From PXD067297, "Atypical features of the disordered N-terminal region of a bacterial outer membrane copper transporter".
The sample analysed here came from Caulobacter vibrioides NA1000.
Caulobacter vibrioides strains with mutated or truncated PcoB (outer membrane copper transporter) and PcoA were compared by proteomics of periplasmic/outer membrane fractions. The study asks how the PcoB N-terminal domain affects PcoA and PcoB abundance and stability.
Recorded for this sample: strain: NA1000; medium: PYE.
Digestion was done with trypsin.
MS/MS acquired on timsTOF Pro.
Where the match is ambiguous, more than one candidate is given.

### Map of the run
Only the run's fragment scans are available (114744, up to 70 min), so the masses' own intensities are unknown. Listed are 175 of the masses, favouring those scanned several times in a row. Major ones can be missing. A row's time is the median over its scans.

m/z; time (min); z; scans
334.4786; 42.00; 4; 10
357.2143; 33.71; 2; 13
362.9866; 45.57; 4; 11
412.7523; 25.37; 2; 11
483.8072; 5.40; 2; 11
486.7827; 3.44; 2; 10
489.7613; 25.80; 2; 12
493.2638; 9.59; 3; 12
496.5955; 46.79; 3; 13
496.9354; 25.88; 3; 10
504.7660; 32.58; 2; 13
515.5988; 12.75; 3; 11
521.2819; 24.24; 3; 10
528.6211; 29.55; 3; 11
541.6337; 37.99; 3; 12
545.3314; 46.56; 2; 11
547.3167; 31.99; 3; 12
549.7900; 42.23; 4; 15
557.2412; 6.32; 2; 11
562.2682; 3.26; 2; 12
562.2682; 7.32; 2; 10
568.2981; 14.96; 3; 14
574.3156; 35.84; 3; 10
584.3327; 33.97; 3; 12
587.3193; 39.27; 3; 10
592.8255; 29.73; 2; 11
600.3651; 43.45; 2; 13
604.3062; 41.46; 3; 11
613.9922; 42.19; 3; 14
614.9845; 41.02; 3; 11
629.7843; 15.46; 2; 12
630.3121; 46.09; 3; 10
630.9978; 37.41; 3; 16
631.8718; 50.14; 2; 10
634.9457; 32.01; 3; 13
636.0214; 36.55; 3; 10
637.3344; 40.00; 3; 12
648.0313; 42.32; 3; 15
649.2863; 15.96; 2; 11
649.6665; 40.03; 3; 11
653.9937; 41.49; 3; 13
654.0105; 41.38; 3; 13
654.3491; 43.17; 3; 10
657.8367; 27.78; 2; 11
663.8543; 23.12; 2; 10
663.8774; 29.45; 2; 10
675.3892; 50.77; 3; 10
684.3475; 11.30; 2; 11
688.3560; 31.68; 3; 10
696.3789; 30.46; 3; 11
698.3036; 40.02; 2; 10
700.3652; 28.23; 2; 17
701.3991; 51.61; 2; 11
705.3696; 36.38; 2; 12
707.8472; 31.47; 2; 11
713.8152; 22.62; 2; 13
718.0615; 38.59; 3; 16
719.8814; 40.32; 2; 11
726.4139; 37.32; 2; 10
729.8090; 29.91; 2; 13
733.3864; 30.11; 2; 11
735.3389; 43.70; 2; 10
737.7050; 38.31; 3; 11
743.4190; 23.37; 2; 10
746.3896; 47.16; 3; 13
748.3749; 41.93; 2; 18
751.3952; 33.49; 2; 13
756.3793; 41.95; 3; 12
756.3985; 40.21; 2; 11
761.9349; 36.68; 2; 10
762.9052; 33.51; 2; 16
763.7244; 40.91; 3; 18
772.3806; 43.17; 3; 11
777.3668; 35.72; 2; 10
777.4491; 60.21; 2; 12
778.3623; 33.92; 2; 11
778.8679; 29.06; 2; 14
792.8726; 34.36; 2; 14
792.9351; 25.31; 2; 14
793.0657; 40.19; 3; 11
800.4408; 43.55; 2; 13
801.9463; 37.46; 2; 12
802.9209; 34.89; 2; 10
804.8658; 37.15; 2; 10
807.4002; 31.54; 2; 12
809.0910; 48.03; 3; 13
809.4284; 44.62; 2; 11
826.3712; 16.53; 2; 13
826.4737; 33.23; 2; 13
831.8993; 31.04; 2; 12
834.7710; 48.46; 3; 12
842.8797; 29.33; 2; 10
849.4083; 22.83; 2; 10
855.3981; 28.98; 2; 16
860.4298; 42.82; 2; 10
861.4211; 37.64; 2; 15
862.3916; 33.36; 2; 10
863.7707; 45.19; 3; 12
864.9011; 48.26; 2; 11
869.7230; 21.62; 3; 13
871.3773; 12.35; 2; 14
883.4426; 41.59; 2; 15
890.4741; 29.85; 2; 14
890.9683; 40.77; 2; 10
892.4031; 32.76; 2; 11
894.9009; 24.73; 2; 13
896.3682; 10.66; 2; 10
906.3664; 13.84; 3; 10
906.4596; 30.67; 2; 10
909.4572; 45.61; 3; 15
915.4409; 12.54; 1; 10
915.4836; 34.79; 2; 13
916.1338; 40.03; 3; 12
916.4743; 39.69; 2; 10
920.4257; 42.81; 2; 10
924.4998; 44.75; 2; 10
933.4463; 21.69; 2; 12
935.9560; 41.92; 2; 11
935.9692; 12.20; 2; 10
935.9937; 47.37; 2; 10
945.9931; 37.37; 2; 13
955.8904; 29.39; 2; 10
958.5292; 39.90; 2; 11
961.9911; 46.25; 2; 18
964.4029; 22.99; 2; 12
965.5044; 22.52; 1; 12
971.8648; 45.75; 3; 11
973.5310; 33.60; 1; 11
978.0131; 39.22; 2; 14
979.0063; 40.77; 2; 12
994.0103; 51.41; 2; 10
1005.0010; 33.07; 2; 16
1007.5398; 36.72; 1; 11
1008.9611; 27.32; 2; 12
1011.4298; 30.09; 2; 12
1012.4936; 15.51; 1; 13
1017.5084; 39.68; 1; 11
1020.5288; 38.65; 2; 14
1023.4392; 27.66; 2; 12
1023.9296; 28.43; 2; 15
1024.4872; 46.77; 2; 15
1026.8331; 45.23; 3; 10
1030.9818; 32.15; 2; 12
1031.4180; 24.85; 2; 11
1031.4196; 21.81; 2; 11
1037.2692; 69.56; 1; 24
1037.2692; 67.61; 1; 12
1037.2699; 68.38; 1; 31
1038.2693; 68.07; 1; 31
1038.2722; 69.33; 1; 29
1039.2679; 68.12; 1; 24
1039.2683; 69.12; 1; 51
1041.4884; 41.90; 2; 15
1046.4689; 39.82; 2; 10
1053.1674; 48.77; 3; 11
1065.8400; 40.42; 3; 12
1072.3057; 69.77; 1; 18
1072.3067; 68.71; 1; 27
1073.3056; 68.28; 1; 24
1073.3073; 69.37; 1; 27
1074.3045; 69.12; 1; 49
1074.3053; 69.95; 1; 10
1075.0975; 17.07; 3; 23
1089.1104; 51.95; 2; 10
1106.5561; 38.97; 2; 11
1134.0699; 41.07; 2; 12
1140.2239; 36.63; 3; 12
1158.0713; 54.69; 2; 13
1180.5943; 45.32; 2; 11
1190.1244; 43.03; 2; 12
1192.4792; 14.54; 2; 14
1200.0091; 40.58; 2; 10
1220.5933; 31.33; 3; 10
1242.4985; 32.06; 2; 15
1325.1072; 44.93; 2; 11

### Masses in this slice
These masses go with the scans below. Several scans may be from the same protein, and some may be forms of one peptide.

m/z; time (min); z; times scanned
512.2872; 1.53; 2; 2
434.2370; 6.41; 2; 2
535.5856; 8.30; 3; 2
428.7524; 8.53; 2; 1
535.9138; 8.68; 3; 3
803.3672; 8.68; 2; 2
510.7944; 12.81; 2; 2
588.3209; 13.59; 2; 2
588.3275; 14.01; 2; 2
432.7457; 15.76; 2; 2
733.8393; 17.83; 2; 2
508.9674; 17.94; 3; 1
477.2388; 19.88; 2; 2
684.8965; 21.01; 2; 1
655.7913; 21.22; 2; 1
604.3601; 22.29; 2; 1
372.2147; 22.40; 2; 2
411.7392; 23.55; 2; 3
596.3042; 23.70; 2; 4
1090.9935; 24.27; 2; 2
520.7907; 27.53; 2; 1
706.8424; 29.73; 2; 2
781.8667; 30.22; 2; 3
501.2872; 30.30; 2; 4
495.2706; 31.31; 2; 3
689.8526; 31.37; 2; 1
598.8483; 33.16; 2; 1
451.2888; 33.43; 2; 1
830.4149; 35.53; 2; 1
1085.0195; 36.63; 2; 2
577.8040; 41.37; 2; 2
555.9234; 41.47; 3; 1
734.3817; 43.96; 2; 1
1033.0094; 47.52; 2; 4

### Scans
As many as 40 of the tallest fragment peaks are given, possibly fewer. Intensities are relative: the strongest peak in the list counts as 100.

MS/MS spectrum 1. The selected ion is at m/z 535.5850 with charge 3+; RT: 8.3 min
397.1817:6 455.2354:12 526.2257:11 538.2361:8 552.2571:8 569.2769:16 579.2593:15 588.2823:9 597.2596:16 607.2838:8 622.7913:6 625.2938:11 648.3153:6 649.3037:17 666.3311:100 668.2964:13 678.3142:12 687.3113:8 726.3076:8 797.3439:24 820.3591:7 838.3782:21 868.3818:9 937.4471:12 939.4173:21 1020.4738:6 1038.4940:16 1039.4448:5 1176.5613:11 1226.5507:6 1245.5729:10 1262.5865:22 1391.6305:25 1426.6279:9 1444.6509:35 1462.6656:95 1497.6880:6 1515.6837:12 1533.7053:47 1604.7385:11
ID: AAAESHTVGDPNGNHK (confident, 99%)
Interpreted peaks: 455.2354 -> y4; 552.2571 -> y5-NH3; 569.2769 -> y5; 588.2823 -> y11++; 622.7913 -> y12-H2O++; 649.3037 -> y6-NH3; 666.3311 -> y6; 668.2964 -> b7; 687.3113 -> y13-H2O++; 838.3782 -> y8; 937.4471 -> y9; 939.4173 -> b10; 1038.4940 -> y10; 1262.5865 -> y12; 1391.6305 -> y13; 1444.6509 -> y14-H2O; 1462.6656 -> y14; 1515.6837 -> y15-H2O; 1533.7053 -> y15; 1604.7385 -> prec

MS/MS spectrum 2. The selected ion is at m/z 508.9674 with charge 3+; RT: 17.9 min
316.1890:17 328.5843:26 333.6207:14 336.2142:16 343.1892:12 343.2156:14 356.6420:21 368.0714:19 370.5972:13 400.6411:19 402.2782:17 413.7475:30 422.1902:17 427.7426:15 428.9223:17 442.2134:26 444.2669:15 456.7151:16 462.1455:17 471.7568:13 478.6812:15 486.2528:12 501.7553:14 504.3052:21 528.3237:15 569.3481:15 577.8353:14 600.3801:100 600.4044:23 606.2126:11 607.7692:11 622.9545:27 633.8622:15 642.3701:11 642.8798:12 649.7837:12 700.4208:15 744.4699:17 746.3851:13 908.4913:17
ID: AGIEVAKNAAPTVKR (probable, 90%)
Interpreted peaks: 336.2142 -> y6++; 402.2782 -> y3; 427.7426 -> b9++; 528.3237 -> y10++; 569.3481 -> y11-NH3++; 600.3801 -> y5; 633.8622 -> y12-NH3++; 642.3701 -> y12++; 908.4913 -> b10-NH3

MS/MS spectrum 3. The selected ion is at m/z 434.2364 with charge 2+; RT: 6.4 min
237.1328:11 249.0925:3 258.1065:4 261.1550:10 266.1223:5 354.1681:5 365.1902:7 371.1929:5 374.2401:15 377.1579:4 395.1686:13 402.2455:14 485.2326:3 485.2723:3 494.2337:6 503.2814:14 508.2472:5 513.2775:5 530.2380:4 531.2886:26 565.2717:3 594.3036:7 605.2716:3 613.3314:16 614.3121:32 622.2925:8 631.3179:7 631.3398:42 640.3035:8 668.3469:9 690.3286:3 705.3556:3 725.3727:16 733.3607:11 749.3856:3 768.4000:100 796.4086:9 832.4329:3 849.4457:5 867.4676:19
ID: VHQELGGK (confident, 99%)
Interpreted peaks: 237.1328 -> b2; 258.1065 -> QE internal; 261.1550 -> y3; 266.1223 -> HQ internal; 365.1902 -> b3; 371.1929 -> QEL internal; 374.2401 -> y4; 377.1579 -> HQE-H2O internal; 395.1686 -> HQE internal; 485.2723 -> y5-H2O; 494.2337 -> b4; 503.2814 -> y5; 508.2472 -> HQEL internal; 613.3314 -> y6-H2O; 614.3121 -> y6-NH3; 631.3398 -> y6; 768.4000 -> y7; 867.4676 -> prec

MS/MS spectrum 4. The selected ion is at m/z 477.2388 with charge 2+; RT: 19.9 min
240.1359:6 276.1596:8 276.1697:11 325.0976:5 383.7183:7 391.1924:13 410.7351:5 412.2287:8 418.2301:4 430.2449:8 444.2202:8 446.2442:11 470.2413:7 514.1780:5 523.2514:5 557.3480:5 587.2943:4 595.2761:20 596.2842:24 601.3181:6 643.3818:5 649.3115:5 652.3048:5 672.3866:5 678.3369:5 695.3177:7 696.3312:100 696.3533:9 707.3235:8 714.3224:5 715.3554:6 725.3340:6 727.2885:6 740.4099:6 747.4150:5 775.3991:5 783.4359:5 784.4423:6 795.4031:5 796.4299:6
ID: ASVTGFDTR (confident, 99%)
Interpreted peaks: 240.1359 -> b3-H2O; 276.1697 -> y2; 391.1924 -> y3; 595.2761 -> y5; 696.3312 -> y6; 795.4031 -> y7

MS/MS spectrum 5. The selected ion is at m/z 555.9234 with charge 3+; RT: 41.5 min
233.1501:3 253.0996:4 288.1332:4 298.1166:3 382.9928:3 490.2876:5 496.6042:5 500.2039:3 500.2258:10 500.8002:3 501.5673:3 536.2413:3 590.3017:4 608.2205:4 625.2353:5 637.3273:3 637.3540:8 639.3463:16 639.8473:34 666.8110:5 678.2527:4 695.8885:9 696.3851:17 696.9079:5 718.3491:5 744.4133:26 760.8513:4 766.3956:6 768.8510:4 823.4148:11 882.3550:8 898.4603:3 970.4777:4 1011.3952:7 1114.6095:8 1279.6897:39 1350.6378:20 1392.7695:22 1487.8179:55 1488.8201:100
ID: EWGDHAFGEFLETK (confident, 99%)
Interpreted peaks: 288.1332 -> a2; 298.1166 -> b2-H2O; 490.2876 -> y4; 625.2353 -> b5; 637.3540 -> y5; 666.8110 -> y12-H2O++; 678.2527 -> b6-H2O; 766.3956 -> y6; 768.8510 -> y13++; 823.4148 -> y7; 882.3550 -> b8-H2O; 970.4777 -> y8; 1011.3952 -> b9-H2O; 1350.6378 -> y12

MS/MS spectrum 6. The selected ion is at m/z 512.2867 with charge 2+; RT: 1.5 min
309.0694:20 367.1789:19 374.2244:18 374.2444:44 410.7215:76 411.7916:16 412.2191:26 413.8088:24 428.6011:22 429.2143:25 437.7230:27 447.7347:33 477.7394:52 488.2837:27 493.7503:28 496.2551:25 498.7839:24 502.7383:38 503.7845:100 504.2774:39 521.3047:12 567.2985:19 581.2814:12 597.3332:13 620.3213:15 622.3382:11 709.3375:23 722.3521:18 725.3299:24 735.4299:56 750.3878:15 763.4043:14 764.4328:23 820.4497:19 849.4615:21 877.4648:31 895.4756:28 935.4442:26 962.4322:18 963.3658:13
ID: RVHQELGGK (probable, 85%)
Interpreted peaks: 374.2444 -> y4; 410.7215 -> b7++; 503.7845 -> prec-NH3++; 504.2774 -> b4-NH3; 521.3047 -> b4; 750.3878 -> y7-H2O; 820.4497 -> b7; 849.4615 -> y8-H2O; 877.4648 -> b8

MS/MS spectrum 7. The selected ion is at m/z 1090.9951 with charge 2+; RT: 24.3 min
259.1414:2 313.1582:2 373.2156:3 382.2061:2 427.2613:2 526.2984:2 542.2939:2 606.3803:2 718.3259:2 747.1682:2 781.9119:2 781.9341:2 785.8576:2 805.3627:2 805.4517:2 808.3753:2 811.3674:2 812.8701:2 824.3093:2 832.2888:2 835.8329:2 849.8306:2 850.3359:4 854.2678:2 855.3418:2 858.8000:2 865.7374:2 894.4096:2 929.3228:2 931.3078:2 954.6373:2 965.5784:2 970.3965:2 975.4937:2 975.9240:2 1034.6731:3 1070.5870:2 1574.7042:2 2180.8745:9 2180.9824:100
ID: AVGGGIASVM(ox)MNSGQSC(cam)NAPTR (unlikely, 25%); else AVAGGVASVM(ox)MNSGQSC(cam)NAPTR (unlikely, 15%); else AVAGGVASVMM(ox)NSGQSC(cam)NAPTR (unlikely, 15%)
Interpreted peaks, taking the likeliest candidate: 259.1414 -> y2-NH3; 373.2156 -> y3; 526.2984 -> b7; 718.3259 -> y6; 805.3627 -> y7; 855.3418 -> y16-NH3++; 2180.9824 -> prec

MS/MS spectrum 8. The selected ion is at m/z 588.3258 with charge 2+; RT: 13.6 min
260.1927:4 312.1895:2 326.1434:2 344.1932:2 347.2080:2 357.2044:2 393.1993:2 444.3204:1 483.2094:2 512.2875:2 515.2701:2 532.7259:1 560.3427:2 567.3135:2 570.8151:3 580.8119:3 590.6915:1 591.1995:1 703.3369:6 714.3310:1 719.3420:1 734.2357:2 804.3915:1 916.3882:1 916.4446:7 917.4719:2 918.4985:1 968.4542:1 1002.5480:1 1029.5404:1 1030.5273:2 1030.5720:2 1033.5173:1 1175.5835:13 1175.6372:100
ID: TRGETASVNLK (probable, 90%)
Interpreted peaks: 260.1927 -> y2; 393.1993 -> b8-NH3++; 515.2701 -> b10++; 560.3427 -> y5; 703.3369 -> b7; 916.4446 -> b9; 918.4985 -> y9; 1029.5404 -> b10; 1175.6372 -> prec

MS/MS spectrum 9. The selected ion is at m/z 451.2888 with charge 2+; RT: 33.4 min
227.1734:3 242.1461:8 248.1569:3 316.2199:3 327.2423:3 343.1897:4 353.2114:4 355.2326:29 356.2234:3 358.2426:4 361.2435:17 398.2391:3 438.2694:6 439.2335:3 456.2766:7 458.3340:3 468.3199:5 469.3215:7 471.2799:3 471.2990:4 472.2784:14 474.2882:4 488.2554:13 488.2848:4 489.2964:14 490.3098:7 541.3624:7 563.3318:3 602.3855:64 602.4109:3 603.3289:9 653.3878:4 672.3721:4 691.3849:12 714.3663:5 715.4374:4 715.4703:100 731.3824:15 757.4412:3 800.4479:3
ID: SVILQLTK (confident, 99%)
Interpreted peaks: 227.1734 -> IL internal; 248.1569 -> y2; 355.2326 -> ILQ internal; 358.2426 -> y6++; 361.2435 -> y3; 468.3199 -> ILQL internal; 471.2990 -> y4-H2O; 472.2784 -> y4-NH3; 489.2964 -> y4; 602.3855 -> y5; 715.4703 -> y6

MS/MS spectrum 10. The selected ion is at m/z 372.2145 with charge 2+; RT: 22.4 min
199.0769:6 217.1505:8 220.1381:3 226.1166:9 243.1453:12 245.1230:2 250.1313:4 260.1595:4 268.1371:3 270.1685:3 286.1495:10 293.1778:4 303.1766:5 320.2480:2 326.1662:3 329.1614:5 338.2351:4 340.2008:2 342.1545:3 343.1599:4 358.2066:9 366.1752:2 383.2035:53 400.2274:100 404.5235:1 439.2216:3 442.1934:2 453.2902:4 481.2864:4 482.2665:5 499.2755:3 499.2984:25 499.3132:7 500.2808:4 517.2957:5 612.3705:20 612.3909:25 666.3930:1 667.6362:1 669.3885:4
ID: MLVPGAR (confident, 99%)
Interpreted peaks: 226.1166 -> PGA internal; 286.1495 -> y3-NH3; 303.1766 -> y3; 383.2035 -> y4-NH3; 400.2274 -> y4; 482.2665 -> y5-NH3; 499.2984 -> y5; 612.3909 -> y6

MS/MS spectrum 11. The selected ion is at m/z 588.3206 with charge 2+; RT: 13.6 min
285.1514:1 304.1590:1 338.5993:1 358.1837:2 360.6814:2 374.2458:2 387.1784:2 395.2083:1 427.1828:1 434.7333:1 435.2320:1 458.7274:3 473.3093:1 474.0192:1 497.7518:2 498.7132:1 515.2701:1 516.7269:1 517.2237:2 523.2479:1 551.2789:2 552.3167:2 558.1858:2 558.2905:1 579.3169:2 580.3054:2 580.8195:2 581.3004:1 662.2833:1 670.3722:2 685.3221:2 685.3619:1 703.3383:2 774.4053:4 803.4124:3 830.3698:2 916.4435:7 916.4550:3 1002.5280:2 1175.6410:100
Same precursor as scan 8 and at about the same time. The peaks in common include that scan's b7, b9 and b10++.
ID: TRGETASVNLK (probable, 90%)
Interpreted peaks: 458.7274 -> b9++; 473.3093 -> y4; 515.2701 -> b10++; 579.3169 -> prec-H2O++; 685.3221 -> b7-H2O; 703.3383 -> b7; 916.4435 -> b9; 1175.6410 -> prec

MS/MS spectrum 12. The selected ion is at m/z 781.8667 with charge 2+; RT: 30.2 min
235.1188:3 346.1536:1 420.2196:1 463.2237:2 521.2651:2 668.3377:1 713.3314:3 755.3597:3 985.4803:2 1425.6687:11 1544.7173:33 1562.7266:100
ID: HPEVDMVSFTGSTR (confident, 99%)
Interpreted peaks: 235.1188 -> b2; 346.1536 -> b3-H2O; 420.2196 -> y4; 463.2237 -> b4; 521.2651 -> y5; 668.3377 -> y6; 713.3314 -> y13++; 755.3597 -> y7; 985.4803 -> y9; 1425.6687 -> y13; 1562.7266 -> prec

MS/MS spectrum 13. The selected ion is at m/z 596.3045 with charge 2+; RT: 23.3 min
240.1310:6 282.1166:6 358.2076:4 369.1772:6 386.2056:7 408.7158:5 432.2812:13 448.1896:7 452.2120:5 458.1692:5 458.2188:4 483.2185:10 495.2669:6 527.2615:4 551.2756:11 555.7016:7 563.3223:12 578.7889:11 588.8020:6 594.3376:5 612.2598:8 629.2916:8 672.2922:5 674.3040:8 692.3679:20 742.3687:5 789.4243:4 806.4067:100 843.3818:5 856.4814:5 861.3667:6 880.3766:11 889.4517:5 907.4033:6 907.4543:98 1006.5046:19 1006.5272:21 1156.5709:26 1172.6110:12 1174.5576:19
ID: ANVTNEMTIAK (confident, 99%)
Interpreted peaks: 358.2076 -> a4; 369.1772 -> b4-NH3; 386.2056 -> b4; 432.2812 -> y4; 483.2185 -> b5-NH3; 563.3223 -> y5; 612.2598 -> b6-NH3; 629.2916 -> b6; 692.3679 -> y6; 806.4067 -> y7; 843.3818 -> b8-H2O; 861.3667 -> b8; 889.4517 -> y8-H2O; 907.4543 -> y8; 1006.5272 -> y9

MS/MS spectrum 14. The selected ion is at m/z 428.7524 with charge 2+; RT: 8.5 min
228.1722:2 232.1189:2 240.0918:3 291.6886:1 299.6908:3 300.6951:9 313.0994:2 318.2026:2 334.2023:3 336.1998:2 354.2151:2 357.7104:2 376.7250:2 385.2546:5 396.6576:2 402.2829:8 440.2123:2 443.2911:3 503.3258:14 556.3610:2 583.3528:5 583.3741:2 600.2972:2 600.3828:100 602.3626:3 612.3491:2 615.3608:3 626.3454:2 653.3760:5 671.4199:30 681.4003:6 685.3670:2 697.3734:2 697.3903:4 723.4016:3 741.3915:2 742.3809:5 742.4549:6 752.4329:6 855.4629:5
ID: NAAPTVKR (confident, 99%)
Interpreted peaks: 228.1722 -> VK internal; 291.6886 -> y5-H2O++; 300.6951 -> y5++; 385.2546 -> y3-NH3; 402.2829 -> y3; 503.3258 -> y4; 583.3528 -> y5-NH3; 600.3828 -> y5; 671.4199 -> y6; 742.4549 -> y7

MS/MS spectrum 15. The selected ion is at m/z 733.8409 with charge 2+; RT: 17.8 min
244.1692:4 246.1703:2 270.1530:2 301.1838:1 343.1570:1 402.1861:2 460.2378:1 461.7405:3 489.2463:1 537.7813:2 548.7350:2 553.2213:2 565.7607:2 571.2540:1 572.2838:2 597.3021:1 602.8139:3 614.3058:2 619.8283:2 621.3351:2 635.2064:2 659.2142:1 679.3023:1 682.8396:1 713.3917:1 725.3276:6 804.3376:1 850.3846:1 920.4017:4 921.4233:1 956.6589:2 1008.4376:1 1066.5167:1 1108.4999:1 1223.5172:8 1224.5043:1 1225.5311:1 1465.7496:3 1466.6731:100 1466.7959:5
ID: REDYGDIASTDPK (probable, 90%)
Interpreted peaks: 244.1692 -> y2; 460.2378 -> y4; 713.3917 -> y7-H2O; 725.3276 -> prec-NH3++; 920.4017 -> b8; 1066.5167 -> y10; 1108.4999 -> b10; 1223.5172 -> b11; 1466.6731 -> prec

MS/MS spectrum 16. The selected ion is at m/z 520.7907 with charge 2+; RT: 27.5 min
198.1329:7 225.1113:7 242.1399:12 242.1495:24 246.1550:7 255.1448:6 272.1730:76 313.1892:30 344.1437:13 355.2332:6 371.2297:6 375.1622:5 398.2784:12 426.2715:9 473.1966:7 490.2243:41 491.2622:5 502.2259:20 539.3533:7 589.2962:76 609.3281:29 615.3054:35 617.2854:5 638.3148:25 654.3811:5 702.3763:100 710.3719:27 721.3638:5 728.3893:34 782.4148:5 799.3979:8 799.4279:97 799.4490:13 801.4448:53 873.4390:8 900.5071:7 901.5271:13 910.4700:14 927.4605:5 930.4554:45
ID: IQALIDDPR (confident, 99%)
Interpreted peaks: 242.1495 -> b2; 255.1448 -> y2-NH3; 272.1730 -> y2; 313.1892 -> b3; 344.1437 -> IDD internal; 398.2784 -> a4; 426.2715 -> b4; 502.2259 -> y4; 539.3533 -> b5; 615.3054 -> y5; 654.3811 -> b6; 710.3719 -> y6-H2O; 728.3893 -> y6; 782.4148 -> y7-NH3; 799.4279 -> y7; 910.4700 -> y8-NH3

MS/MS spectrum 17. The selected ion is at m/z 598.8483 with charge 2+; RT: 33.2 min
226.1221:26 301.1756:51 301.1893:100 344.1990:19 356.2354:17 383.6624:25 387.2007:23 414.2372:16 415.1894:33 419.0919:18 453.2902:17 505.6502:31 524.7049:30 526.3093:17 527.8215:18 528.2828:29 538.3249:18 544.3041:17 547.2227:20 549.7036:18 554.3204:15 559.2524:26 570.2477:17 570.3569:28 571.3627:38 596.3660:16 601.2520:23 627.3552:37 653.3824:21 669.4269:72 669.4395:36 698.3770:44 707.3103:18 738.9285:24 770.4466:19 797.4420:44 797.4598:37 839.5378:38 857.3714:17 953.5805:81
ID: SGVGGGIVAVVPGK (probable, 90%)
Interpreted peaks: 226.1221 -> b3-H2O; 301.1893 -> y3; 387.2007 -> a6; 415.1894 -> b6; 528.2828 -> b7; 570.3569 -> y6; 627.3552 -> b8; 669.4269 -> y7; 698.3770 -> b9; 797.4598 -> b10; 839.5378 -> y9; 953.5805 -> y11

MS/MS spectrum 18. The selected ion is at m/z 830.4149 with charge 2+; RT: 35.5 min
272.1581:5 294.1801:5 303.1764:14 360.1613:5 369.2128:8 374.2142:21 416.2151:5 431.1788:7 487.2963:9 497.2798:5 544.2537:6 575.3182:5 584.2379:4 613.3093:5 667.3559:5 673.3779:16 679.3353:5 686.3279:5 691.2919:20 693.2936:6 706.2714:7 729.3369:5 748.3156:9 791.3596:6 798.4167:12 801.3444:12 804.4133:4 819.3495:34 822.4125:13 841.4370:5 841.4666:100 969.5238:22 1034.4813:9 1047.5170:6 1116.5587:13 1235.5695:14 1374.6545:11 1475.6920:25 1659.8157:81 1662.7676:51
ID: AITEEM(ox)GAPAWLAQR (confident, 99%)
Interpreted peaks: 303.1764 -> y2; 374.2142 -> y3; 487.2963 -> y4; 544.2537 -> b5; 667.3559 -> PAWLAQ internal; 673.3779 -> y5; 691.2919 -> b6; 729.3369 -> y13-H2O++; 748.3156 -> b7; 791.3596 -> a8; 801.3444 -> b8-H2O; 819.3495 -> b8; 841.4666 -> y7; 969.5238 -> y9; 1116.5587 -> y10; 1374.6545 -> y12; 1475.6920 -> y13; 1659.8157 -> prec

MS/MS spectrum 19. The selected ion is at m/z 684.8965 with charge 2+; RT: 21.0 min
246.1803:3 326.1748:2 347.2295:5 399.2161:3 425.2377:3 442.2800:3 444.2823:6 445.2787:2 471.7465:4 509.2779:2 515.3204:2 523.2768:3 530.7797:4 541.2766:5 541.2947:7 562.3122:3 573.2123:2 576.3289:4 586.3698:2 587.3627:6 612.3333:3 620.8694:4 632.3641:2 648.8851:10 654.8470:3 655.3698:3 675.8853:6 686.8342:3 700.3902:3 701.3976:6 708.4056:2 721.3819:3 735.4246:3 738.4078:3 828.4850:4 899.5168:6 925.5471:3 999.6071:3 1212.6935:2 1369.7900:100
ID: AGIEVAKNAAPTVK (confident, 99%)
Interpreted peaks: 246.1803 -> y2; 347.2295 -> y3; 444.2823 -> y4; 515.3204 -> y5; 541.2947 -> b6; 562.3122 -> b12++; 620.8694 -> y12++; 675.8853 -> prec-H2O++; 700.3902 -> y7; 828.4850 -> y8; 899.5168 -> y9

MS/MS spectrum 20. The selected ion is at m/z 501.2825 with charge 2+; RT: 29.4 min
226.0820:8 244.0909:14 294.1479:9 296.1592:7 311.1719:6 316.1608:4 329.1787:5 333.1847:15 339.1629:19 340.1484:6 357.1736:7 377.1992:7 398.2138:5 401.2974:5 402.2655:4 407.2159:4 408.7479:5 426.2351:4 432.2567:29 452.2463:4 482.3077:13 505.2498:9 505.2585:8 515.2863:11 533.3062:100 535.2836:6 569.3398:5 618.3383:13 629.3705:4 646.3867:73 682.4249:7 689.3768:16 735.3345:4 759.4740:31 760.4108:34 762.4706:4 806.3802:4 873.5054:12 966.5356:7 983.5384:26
ID: QIAALQAMR (confident, 99%)
Interpreted peaks: 296.1592 -> b3-NH3; 377.1992 -> y3; 505.2585 -> y4; 618.3383 -> y5; 689.3768 -> y6; 760.4108 -> y7; 873.5054 -> y8
Probable second peptide in the scan: ENLLTVTGR [z=2] - 432.2567 -> y4; 533.3062 -> y5; 646.3867 -> y6; 759.4740 -> y7

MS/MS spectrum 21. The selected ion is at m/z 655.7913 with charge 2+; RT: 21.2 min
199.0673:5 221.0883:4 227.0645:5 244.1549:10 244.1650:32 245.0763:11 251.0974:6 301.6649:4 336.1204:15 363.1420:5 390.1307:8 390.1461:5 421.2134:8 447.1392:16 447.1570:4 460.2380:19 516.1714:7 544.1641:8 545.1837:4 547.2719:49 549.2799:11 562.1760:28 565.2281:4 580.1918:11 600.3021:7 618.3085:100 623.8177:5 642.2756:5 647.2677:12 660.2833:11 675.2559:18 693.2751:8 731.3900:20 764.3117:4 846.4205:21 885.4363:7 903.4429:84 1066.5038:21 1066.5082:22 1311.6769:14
Relative to scan 15, this peptide measures about 156.10 Da lighter. Shared peaks include scan 15's y2, y4 and y10. Moved by the same mass: that scan's b8 to 764.3117 (b7 here).
ID: EDYGDIASTDPK (confident, 99%)
Interpreted peaks: 227.0645 -> b2-H2O; 244.1650 -> y2; 245.0763 -> b2; 336.1204 -> DYG internal; 390.1307 -> b3-H2O; 447.1570 -> b4-H2O; 460.2380 -> y4; 547.2719 -> y5; 562.1760 -> b5-H2O; 580.1918 -> b5; 600.3021 -> y6-H2O; 618.3085 -> y6; 675.2559 -> b6-H2O; 693.2751 -> b6; 731.3900 -> y7; 764.3117 -> b7; 846.4205 -> y8; 885.4363 -> y9-H2O; 903.4429 -> y9; 1066.5038 -> y10

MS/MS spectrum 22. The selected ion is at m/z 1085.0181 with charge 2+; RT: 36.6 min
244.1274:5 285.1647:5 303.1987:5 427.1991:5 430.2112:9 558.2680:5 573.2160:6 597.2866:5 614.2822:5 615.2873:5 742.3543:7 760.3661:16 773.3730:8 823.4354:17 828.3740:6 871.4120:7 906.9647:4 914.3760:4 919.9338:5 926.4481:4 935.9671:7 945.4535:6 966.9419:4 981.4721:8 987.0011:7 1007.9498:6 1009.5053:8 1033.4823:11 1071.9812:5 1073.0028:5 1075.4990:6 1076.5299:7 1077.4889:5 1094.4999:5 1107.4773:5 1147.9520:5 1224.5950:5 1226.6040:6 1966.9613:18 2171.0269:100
ID: AMVGATTQGGASQWSFGQTVGK (probable, 90%)
Interpreted peaks: 303.1987 -> y3; 430.2112 -> b5; 742.3543 -> b8-H2O; 760.3661 -> b8; 823.4354 -> y8; 945.4535 -> b11; 1009.5053 -> y9; 1076.5299 -> prec-NH3++; 1224.5950 -> y11; 1966.9613 -> y20

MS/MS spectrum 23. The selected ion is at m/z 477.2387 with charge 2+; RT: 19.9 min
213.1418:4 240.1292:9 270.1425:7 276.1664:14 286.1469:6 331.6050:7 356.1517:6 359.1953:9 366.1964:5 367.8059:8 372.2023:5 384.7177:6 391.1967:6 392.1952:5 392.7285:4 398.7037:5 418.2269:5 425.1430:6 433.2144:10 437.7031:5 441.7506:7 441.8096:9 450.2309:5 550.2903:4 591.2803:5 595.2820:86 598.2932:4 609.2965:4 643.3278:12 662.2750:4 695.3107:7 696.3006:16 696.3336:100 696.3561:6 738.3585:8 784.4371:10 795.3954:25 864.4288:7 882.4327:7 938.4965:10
Same precursor as scan 4 and at about the same time. Recurring here: that scan's y2, y3, y5, y6 and y7.
ID: ASVTGFDTR (confident, 99%)
Interpreted peaks: 276.1664 -> y2; 359.1953 -> b4; 391.1967 -> y3; 433.2144 -> y8-NH3++; 595.2820 -> y5; 696.3336 -> y6; 795.3954 -> y7; 864.4288 -> y8-H2O; 882.4327 -> y8

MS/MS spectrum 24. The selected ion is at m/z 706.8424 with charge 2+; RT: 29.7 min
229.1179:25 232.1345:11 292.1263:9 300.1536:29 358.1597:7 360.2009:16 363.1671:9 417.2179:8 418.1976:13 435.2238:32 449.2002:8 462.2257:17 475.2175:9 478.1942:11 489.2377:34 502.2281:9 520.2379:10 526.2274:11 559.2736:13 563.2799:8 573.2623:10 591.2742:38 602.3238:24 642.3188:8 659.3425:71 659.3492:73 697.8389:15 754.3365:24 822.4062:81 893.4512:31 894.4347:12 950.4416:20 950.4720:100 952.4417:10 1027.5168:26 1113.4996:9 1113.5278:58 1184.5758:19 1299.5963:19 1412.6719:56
ID: LDAYGAYGLEQGR (confident, 99%)
Interpreted peaks: 229.1179 -> b2; 292.1263 -> AYG internal; 300.1536 -> b3; 360.2009 -> y3; 363.1671 -> AYGA internal; 489.2377 -> y4; 502.2281 -> b5-H2O; 520.2379 -> b5; 563.2799 -> a6; 573.2623 -> b6-H2O; 591.2742 -> b6; 602.3238 -> y5; 642.3188 -> y6-NH3; 659.3492 -> y6; 697.8389 -> prec-H2O++; 754.3365 -> b7; 822.4062 -> y7; 893.4512 -> y8; 950.4720 -> y9; 1113.5278 -> y10; 1184.5758 -> y11; 1299.5963 -> y12; 1412.6719 -> prec

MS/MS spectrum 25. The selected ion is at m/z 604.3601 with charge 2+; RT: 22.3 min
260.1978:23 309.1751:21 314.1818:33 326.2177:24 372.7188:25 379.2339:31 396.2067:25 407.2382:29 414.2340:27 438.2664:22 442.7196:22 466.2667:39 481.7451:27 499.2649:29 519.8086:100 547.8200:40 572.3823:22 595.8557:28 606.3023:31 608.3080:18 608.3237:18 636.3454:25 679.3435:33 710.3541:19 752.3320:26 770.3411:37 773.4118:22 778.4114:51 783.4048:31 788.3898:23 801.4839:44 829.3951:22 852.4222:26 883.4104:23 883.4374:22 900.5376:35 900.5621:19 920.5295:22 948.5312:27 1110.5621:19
ID: IGHVQTAAAVLK (confident, 99%)
Interpreted peaks: 260.1978 -> y2; 407.2382 -> b4; 547.8200 -> y11++; 572.3823 -> y6; 595.8557 -> prec-NH3++; 636.3454 -> b6; 778.4114 -> b8; 801.4839 -> y8; 900.5621 -> y9; 920.5295 -> a10; 948.5312 -> b10

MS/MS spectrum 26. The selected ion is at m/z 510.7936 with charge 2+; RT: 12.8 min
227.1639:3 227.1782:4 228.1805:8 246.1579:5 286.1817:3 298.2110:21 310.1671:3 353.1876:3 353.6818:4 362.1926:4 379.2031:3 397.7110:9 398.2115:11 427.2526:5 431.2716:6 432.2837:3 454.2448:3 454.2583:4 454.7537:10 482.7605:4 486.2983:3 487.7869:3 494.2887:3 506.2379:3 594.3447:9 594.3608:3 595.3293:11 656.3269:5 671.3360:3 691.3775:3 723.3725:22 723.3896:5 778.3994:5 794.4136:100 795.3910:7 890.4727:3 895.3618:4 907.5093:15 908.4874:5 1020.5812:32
ID: IIAEYQKR (confident, 99%)
Interpreted peaks: 227.1782 -> b2; 286.1817 -> y2-NH3; 298.2110 -> b3; 353.1876 -> y5-H2O++; 353.6818 -> y5-NH3++; 362.1926 -> y5++; 397.7110 -> y6++; 427.2526 -> b4; 431.2716 -> y3; 454.2583 -> y7++; 594.3447 -> y4; 723.3725 -> y5; 794.4136 -> y6; 890.4727 -> y7-NH3; 907.5093 -> y7; 1020.5812 -> prec

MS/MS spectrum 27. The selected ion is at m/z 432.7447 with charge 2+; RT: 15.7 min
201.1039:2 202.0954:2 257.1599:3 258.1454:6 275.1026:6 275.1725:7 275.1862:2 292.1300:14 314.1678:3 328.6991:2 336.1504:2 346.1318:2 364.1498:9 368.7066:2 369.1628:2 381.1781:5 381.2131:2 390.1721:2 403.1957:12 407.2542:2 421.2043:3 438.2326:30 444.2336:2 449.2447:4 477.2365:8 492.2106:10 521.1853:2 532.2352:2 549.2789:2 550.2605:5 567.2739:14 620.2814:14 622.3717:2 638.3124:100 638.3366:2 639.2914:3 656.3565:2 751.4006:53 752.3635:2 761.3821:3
Relative to scan 26, the neutral mass is about 156.10 Da lighter. Shifted by that mass: that scan's y3 to 275.1725 (y2 here), y5 to 567.2739 (y4 here), y6 to 638.3124 (y5 here), y7 to 751.4006 (y6 here).
ID: IIAEYQK (confident, 99%)
Interpreted peaks: 257.1599 -> y2-H2O; 258.1454 -> y2-NH3; 275.1725 -> y2; 292.1300 -> YQ internal; 314.1678 -> IAE internal; 364.1498 -> AEY internal; 421.2043 -> y3-NH3; 438.2326 -> y3; 477.2365 -> IAEY internal; 492.2106 -> AEYQ internal; 567.2739 -> y4; 638.3124 -> y5; 751.4006 -> y6

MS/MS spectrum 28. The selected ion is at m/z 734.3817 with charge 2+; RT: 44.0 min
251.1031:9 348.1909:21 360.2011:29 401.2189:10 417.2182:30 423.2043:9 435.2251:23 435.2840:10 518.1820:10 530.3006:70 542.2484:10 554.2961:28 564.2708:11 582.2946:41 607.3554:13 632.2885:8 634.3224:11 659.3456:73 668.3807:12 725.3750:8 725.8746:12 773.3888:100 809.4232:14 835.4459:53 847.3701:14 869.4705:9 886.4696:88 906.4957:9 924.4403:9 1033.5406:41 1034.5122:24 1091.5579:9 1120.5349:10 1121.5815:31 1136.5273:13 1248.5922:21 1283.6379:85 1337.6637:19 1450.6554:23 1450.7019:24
ID: IAYSFLNELGGQR (confident, 99%)
Interpreted peaks: 251.1031 -> YS internal; 348.1909 -> b3; 360.2011 -> y3; 417.2182 -> y4; 435.2251 -> b4; 530.3006 -> y5; 554.2961 -> a5; 564.2708 -> b5-H2O; 582.2946 -> b5; 659.3456 -> y6; 725.3750 -> prec-H2O++; 725.8746 -> prec-NH3++; 773.3888 -> y7; 809.4232 -> b7; 886.4696 -> y8; 1033.5406 -> y9; 1034.5122 -> b9-NH3; 1091.5579 -> b10-NH3; 1283.6379 -> y11; 1337.6637 -> y12-NH3

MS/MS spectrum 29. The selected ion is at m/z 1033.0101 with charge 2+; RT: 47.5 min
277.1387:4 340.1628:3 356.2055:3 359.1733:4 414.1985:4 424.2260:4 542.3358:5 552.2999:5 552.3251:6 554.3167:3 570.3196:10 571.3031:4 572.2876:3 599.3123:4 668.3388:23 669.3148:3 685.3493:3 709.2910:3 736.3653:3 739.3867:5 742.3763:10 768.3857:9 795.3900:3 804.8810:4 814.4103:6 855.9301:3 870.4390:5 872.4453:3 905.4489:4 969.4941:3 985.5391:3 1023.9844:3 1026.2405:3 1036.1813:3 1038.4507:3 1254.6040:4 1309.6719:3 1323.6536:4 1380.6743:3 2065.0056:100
ID: AGQVTLN(deam)GAGPDLMAPFGGYK (likely, 80%)
Interpreted peaks: 359.1733 -> PFGG internal; 424.2260 -> y4; 542.3358 -> a6; 552.3251 -> b6-H2O; 570.3196 -> b6; 668.3388 -> y6; 685.3493 -> b7; 739.3867 -> y7; 742.3763 -> b8; 795.3900 -> b9-H2O; 804.8810 -> y16++; 870.4390 -> b10; 1023.9844 -> prec-H2O++; 1323.6536 -> y13; 1380.6743 -> y14

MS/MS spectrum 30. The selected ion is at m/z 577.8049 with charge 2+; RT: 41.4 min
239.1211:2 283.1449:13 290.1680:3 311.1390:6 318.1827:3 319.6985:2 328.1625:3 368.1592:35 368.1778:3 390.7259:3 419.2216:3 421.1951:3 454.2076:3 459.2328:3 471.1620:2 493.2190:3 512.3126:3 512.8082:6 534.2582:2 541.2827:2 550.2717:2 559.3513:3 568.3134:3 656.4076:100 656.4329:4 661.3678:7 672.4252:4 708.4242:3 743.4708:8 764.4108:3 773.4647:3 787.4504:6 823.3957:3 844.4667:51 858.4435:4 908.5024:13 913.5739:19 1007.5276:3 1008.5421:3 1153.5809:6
ID: FYGMPGTILR (confident, 99%)
Interpreted peaks: 283.1449 -> a2; 311.1390 -> b2; 319.6985 -> y6-H2O++; 368.1592 -> b3; 559.3513 -> y5; 656.4076 -> y6; 787.4504 -> y7; 844.4667 -> y8; 1007.5276 -> y9

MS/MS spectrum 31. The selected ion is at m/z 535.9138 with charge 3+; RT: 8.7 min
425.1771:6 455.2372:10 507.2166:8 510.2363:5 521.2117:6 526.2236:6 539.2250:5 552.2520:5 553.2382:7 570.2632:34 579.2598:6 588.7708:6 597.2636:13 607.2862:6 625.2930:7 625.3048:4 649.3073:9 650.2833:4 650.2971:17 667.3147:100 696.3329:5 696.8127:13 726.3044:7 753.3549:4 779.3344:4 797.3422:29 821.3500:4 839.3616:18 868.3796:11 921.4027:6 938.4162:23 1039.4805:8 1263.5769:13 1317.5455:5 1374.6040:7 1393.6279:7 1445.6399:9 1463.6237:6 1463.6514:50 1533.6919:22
Compared with scan 1, the neutral mass is about 0.99 Da heavier. Recurring here: that scan's y4. Shifted by that mass, divided by the ion's charge: scan 1's y5 to 570.2632, y6 to 667.3147, y8 to 839.3616, y10 to 1039.4805, y11++ to 588.7708.
ID: AAAESHTVGDPN(deam)GNHK (probable, 95%)
Interpreted peaks: 425.1771 -> AESH internal; 455.2372 -> y4; 521.2117 -> PN(deam)GNH internal; 553.2382 -> y5-NH3; 570.2632 -> y5; 588.7708 -> y11++; 650.2833 -> b7-H2O; 667.3147 -> y6; 696.8127 -> y13++; 821.3500 -> y8-H2O; 839.3616 -> y8; 921.4027 -> b10-H2O; 1039.4805 -> y10; 1263.5769 -> y12; 1374.6040 -> y13-H2O; 1445.6399 -> y14-H2O; 1463.6514 -> y14

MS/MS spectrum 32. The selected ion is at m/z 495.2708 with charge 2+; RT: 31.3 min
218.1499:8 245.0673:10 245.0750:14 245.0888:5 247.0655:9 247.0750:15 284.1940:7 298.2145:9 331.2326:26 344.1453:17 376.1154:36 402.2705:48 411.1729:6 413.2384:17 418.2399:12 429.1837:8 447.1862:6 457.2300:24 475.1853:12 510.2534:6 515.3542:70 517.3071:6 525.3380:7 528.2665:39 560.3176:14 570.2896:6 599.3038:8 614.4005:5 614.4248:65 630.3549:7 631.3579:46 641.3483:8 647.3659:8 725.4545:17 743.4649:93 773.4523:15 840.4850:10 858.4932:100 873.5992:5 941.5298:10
ID: MDEVIAIAK (confident, 99%)
Interpreted peaks: 218.1499 -> y2; 245.0750 -> DE internal; 247.0750 -> b2; 284.1940 -> VIA internal; 298.2145 -> IAI internal; 331.2326 -> y3; 344.1453 -> DEV internal; 376.1154 -> b3; 402.2705 -> y4; 413.2384 -> EVIA internal; 457.2300 -> DEVI internal; 475.1853 -> b4; 515.3542 -> y5; 614.4248 -> y6; 725.4545 -> y7-H2O; 743.4649 -> y7; 840.4850 -> y8-H2O; 858.4932 -> y8

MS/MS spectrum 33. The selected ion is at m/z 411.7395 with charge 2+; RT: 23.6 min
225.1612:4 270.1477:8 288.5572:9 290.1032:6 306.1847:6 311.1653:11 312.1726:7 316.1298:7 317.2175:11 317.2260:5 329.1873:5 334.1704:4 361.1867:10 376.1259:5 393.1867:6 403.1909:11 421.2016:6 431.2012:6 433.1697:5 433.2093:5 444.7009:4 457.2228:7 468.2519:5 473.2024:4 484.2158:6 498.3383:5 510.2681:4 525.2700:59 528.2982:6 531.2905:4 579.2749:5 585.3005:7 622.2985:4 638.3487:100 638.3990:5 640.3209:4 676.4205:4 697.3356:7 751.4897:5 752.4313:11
ID: AILGYSAK (probable, 90%)
Interpreted peaks: 311.1653 -> y6-NH3++; 468.2519 -> y4; 525.2700 -> y5; 638.3487 -> y6

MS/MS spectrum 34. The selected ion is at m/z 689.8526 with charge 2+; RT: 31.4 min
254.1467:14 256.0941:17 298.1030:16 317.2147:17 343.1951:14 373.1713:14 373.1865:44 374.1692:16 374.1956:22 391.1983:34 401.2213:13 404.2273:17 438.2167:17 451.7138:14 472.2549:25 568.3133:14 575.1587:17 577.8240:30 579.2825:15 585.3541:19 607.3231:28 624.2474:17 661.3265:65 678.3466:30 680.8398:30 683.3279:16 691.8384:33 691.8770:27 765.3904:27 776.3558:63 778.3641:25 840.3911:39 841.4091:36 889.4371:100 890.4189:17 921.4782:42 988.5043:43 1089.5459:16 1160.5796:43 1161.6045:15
ID: AFATVLDQETQR (confident, 99%)
Interpreted peaks: 373.1865 -> b4-H2O; 391.1983 -> b4; 404.2273 -> y3; 472.2549 -> b5-H2O; 661.3265 -> y5; 680.8398 -> prec-H2O++; 776.3558 -> y6; 889.4371 -> y7; 988.5043 -> y8; 1089.5459 -> y9; 1160.5796 -> y10

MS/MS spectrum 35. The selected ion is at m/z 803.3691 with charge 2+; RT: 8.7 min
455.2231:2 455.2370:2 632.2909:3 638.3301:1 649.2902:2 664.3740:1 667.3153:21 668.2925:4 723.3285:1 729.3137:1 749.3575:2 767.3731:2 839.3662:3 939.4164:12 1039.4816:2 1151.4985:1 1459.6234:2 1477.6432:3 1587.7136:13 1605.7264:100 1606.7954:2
Same neutral mass as scan 31, in a different charge state and at about the same time. Shared peaks include that scan's y4, y6, y8 and y10.
ID: AAAESHTVGDPN(deam)GNHK (probable, 90%)
Interpreted peaks: 455.2370 -> y4; 632.2909 -> y12++; 667.3153 -> y6; 723.3285 -> y14-H2O++; 749.3575 -> b8-H2O; 767.3731 -> b8; 839.3662 -> y8; 939.4164 -> b10; 1039.4816 -> y10; 1151.4985 -> b12; 1459.6234 -> b15; 1605.7264 -> prec

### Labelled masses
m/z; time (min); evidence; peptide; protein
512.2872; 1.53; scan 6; RVHQELGGK; Aldehyde dehydrogenase (A0A0H3C6U9)
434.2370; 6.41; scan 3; VHQELGGK; Aldehyde dehydrogenase (A0A0H3C6U9)
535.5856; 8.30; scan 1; AAAESHTVGDPNGNHK; Aldehyde dehydrogenase (A0A0H3C6U9)
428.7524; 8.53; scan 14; NAAPTVKR; Aldehyde dehydrogenase (A0A0H3C6U9)
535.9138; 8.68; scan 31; AAAESHTVGDPN(deam)GNHK; Aldehyde dehydrogenase (A0A0H3C6U9)
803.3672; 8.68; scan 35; AAAESHTVGDPN(deam)GNHK; Aldehyde dehydrogenase (A0A0H3C6U9)
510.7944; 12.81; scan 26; IIAEYQKR; Aldehyde dehydrogenase (A0A0H3C6U9)
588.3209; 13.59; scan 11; TRGETASVNLK; TonB-dependent outer membrane receptor (A0A0H3CBJ1)
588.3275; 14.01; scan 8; TRGETASVNLK; TonB-dependent outer membrane receptor (A0A0H3CBJ1)
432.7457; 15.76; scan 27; IIAEYQK; Aldehyde dehydrogenase (A0A0H3C6U9)
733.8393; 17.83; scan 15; REDYGDIASTDPK; TonB-dependent outer membrane receptor (A0A0H3CBJ1)
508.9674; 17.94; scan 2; AGIEVAKNAAPTVKR; Aldehyde dehydrogenase (A0A0H3C6U9)
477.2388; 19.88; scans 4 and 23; ASVTGFDTR; TonB-dependent outer membrane receptor (A0A0H3CBJ1)
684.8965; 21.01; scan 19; AGIEVAKNAAPTVK; Aldehyde dehydrogenase (A0A0H3C6U9)
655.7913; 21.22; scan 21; EDYGDIASTDPK; TonB-dependent outer membrane receptor (A0A0H3CBJ1)
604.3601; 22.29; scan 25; IGHVQTAAAVLK; Aldehyde dehydrogenase (A0A0H3C6U9)
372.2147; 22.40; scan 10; MLVPGAR; Aldehyde dehydrogenase (A0A0H3C6U9)
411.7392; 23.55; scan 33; AILGYSAK; Aldehyde dehydrogenase (A0A0H3C6U9)
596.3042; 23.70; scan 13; ANVTNEMTIAK; Aldehyde dehydrogenase (A0A0H3C6U9)
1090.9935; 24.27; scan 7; AVGGGIASVM(ox)MNSGQSC(cam)NAPTR (only a guess); a variant or close relative of Aldehyde dehydrogenase (A0A0H3C6U9), if the peptide is right
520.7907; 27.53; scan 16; IQALIDDPR; TonB-dependent outer membrane receptor (A0A0H3CBJ1)
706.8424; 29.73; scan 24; LDAYGAYGLEQGR; TonB-dependent outer membrane receptor (A0A0H3CBJ1)
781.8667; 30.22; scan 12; HPEVDMVSFTGSTR; Aldehyde dehydrogenase (A0A0H3C6U9)
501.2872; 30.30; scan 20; QIAALQAMR; DUF885 domain-containing protein (A0A0H3CAV8)
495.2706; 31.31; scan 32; MDEVIAIAK; Aldehyde dehydrogenase (A0A0H3C6U9)
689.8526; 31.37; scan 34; AFATVLDQETQR; DUF885 domain-containing protein (A0A0H3CAV8)
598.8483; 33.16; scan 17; SGVGGGIVAVVPGK; glsA
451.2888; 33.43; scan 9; SVILQLTK; TonB-dependent outer membrane receptor (A0A0H3CBJ1)
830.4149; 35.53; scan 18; AITEEM(ox)GAPAWLAQR; Aldehyde dehydrogenase (A0A0H3C6U9)
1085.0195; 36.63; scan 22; AMVGATTQGGASQWSFGQTVGK; TonB-dependent outer membrane receptor (A0A0H3CBJ1)
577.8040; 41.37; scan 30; FYGMPGTILR; TonB-dependent outer membrane receptor (A0A0H3CBJ1)
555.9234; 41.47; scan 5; EWGDHAFGEFLETK; Aldehyde dehydrogenase (A0A0H3C6U9)
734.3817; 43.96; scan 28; IAYSFLNELGGQR; TonB-dependent outer membrane receptor (A0A0H3CBJ1)
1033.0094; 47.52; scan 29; AGQVTLN(deam)GAGPDLMAPFGGYK (uncertain); Aldehyde dehydrogenase (A0A0H3C6U9), if the peptide is right

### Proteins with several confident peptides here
- Scans 1, 2, 3, 5, 6, 10, 12, 13, 14, 18, 19, 25, 26, 27, 31, 32, 33 and 35: 16 peptides of Aldehyde dehydrogenase (CCNA_00424, A0A0H3C6U9). These scans cover residues 73-80, 87-101, 108-119, 213-249, 285-316, 366-376 and 454-475 of its 479 residues. Scans 7 and 29 may belong here too.
- Scans 4, 8, 9, 11, 15, 16, 21, 22, 23, 24, 28 and 30: 10 peptides of TonB-dependent outer membrane receptor (CCNA_02792, A0A0H3CBJ1). These scans cover residues 312-333, 376-385, 493-505, 529-541, 602-612, 695-707, 790-798, 839-847 and 1019-1026 of its 1028 residues.
- Scans 20 and 34: 2 peptides of DUF885 domain-containing protein (CCNA_03148, A0A0H3CAV8). These scans cover residues 171-182 and 251-259 of its 597 residues.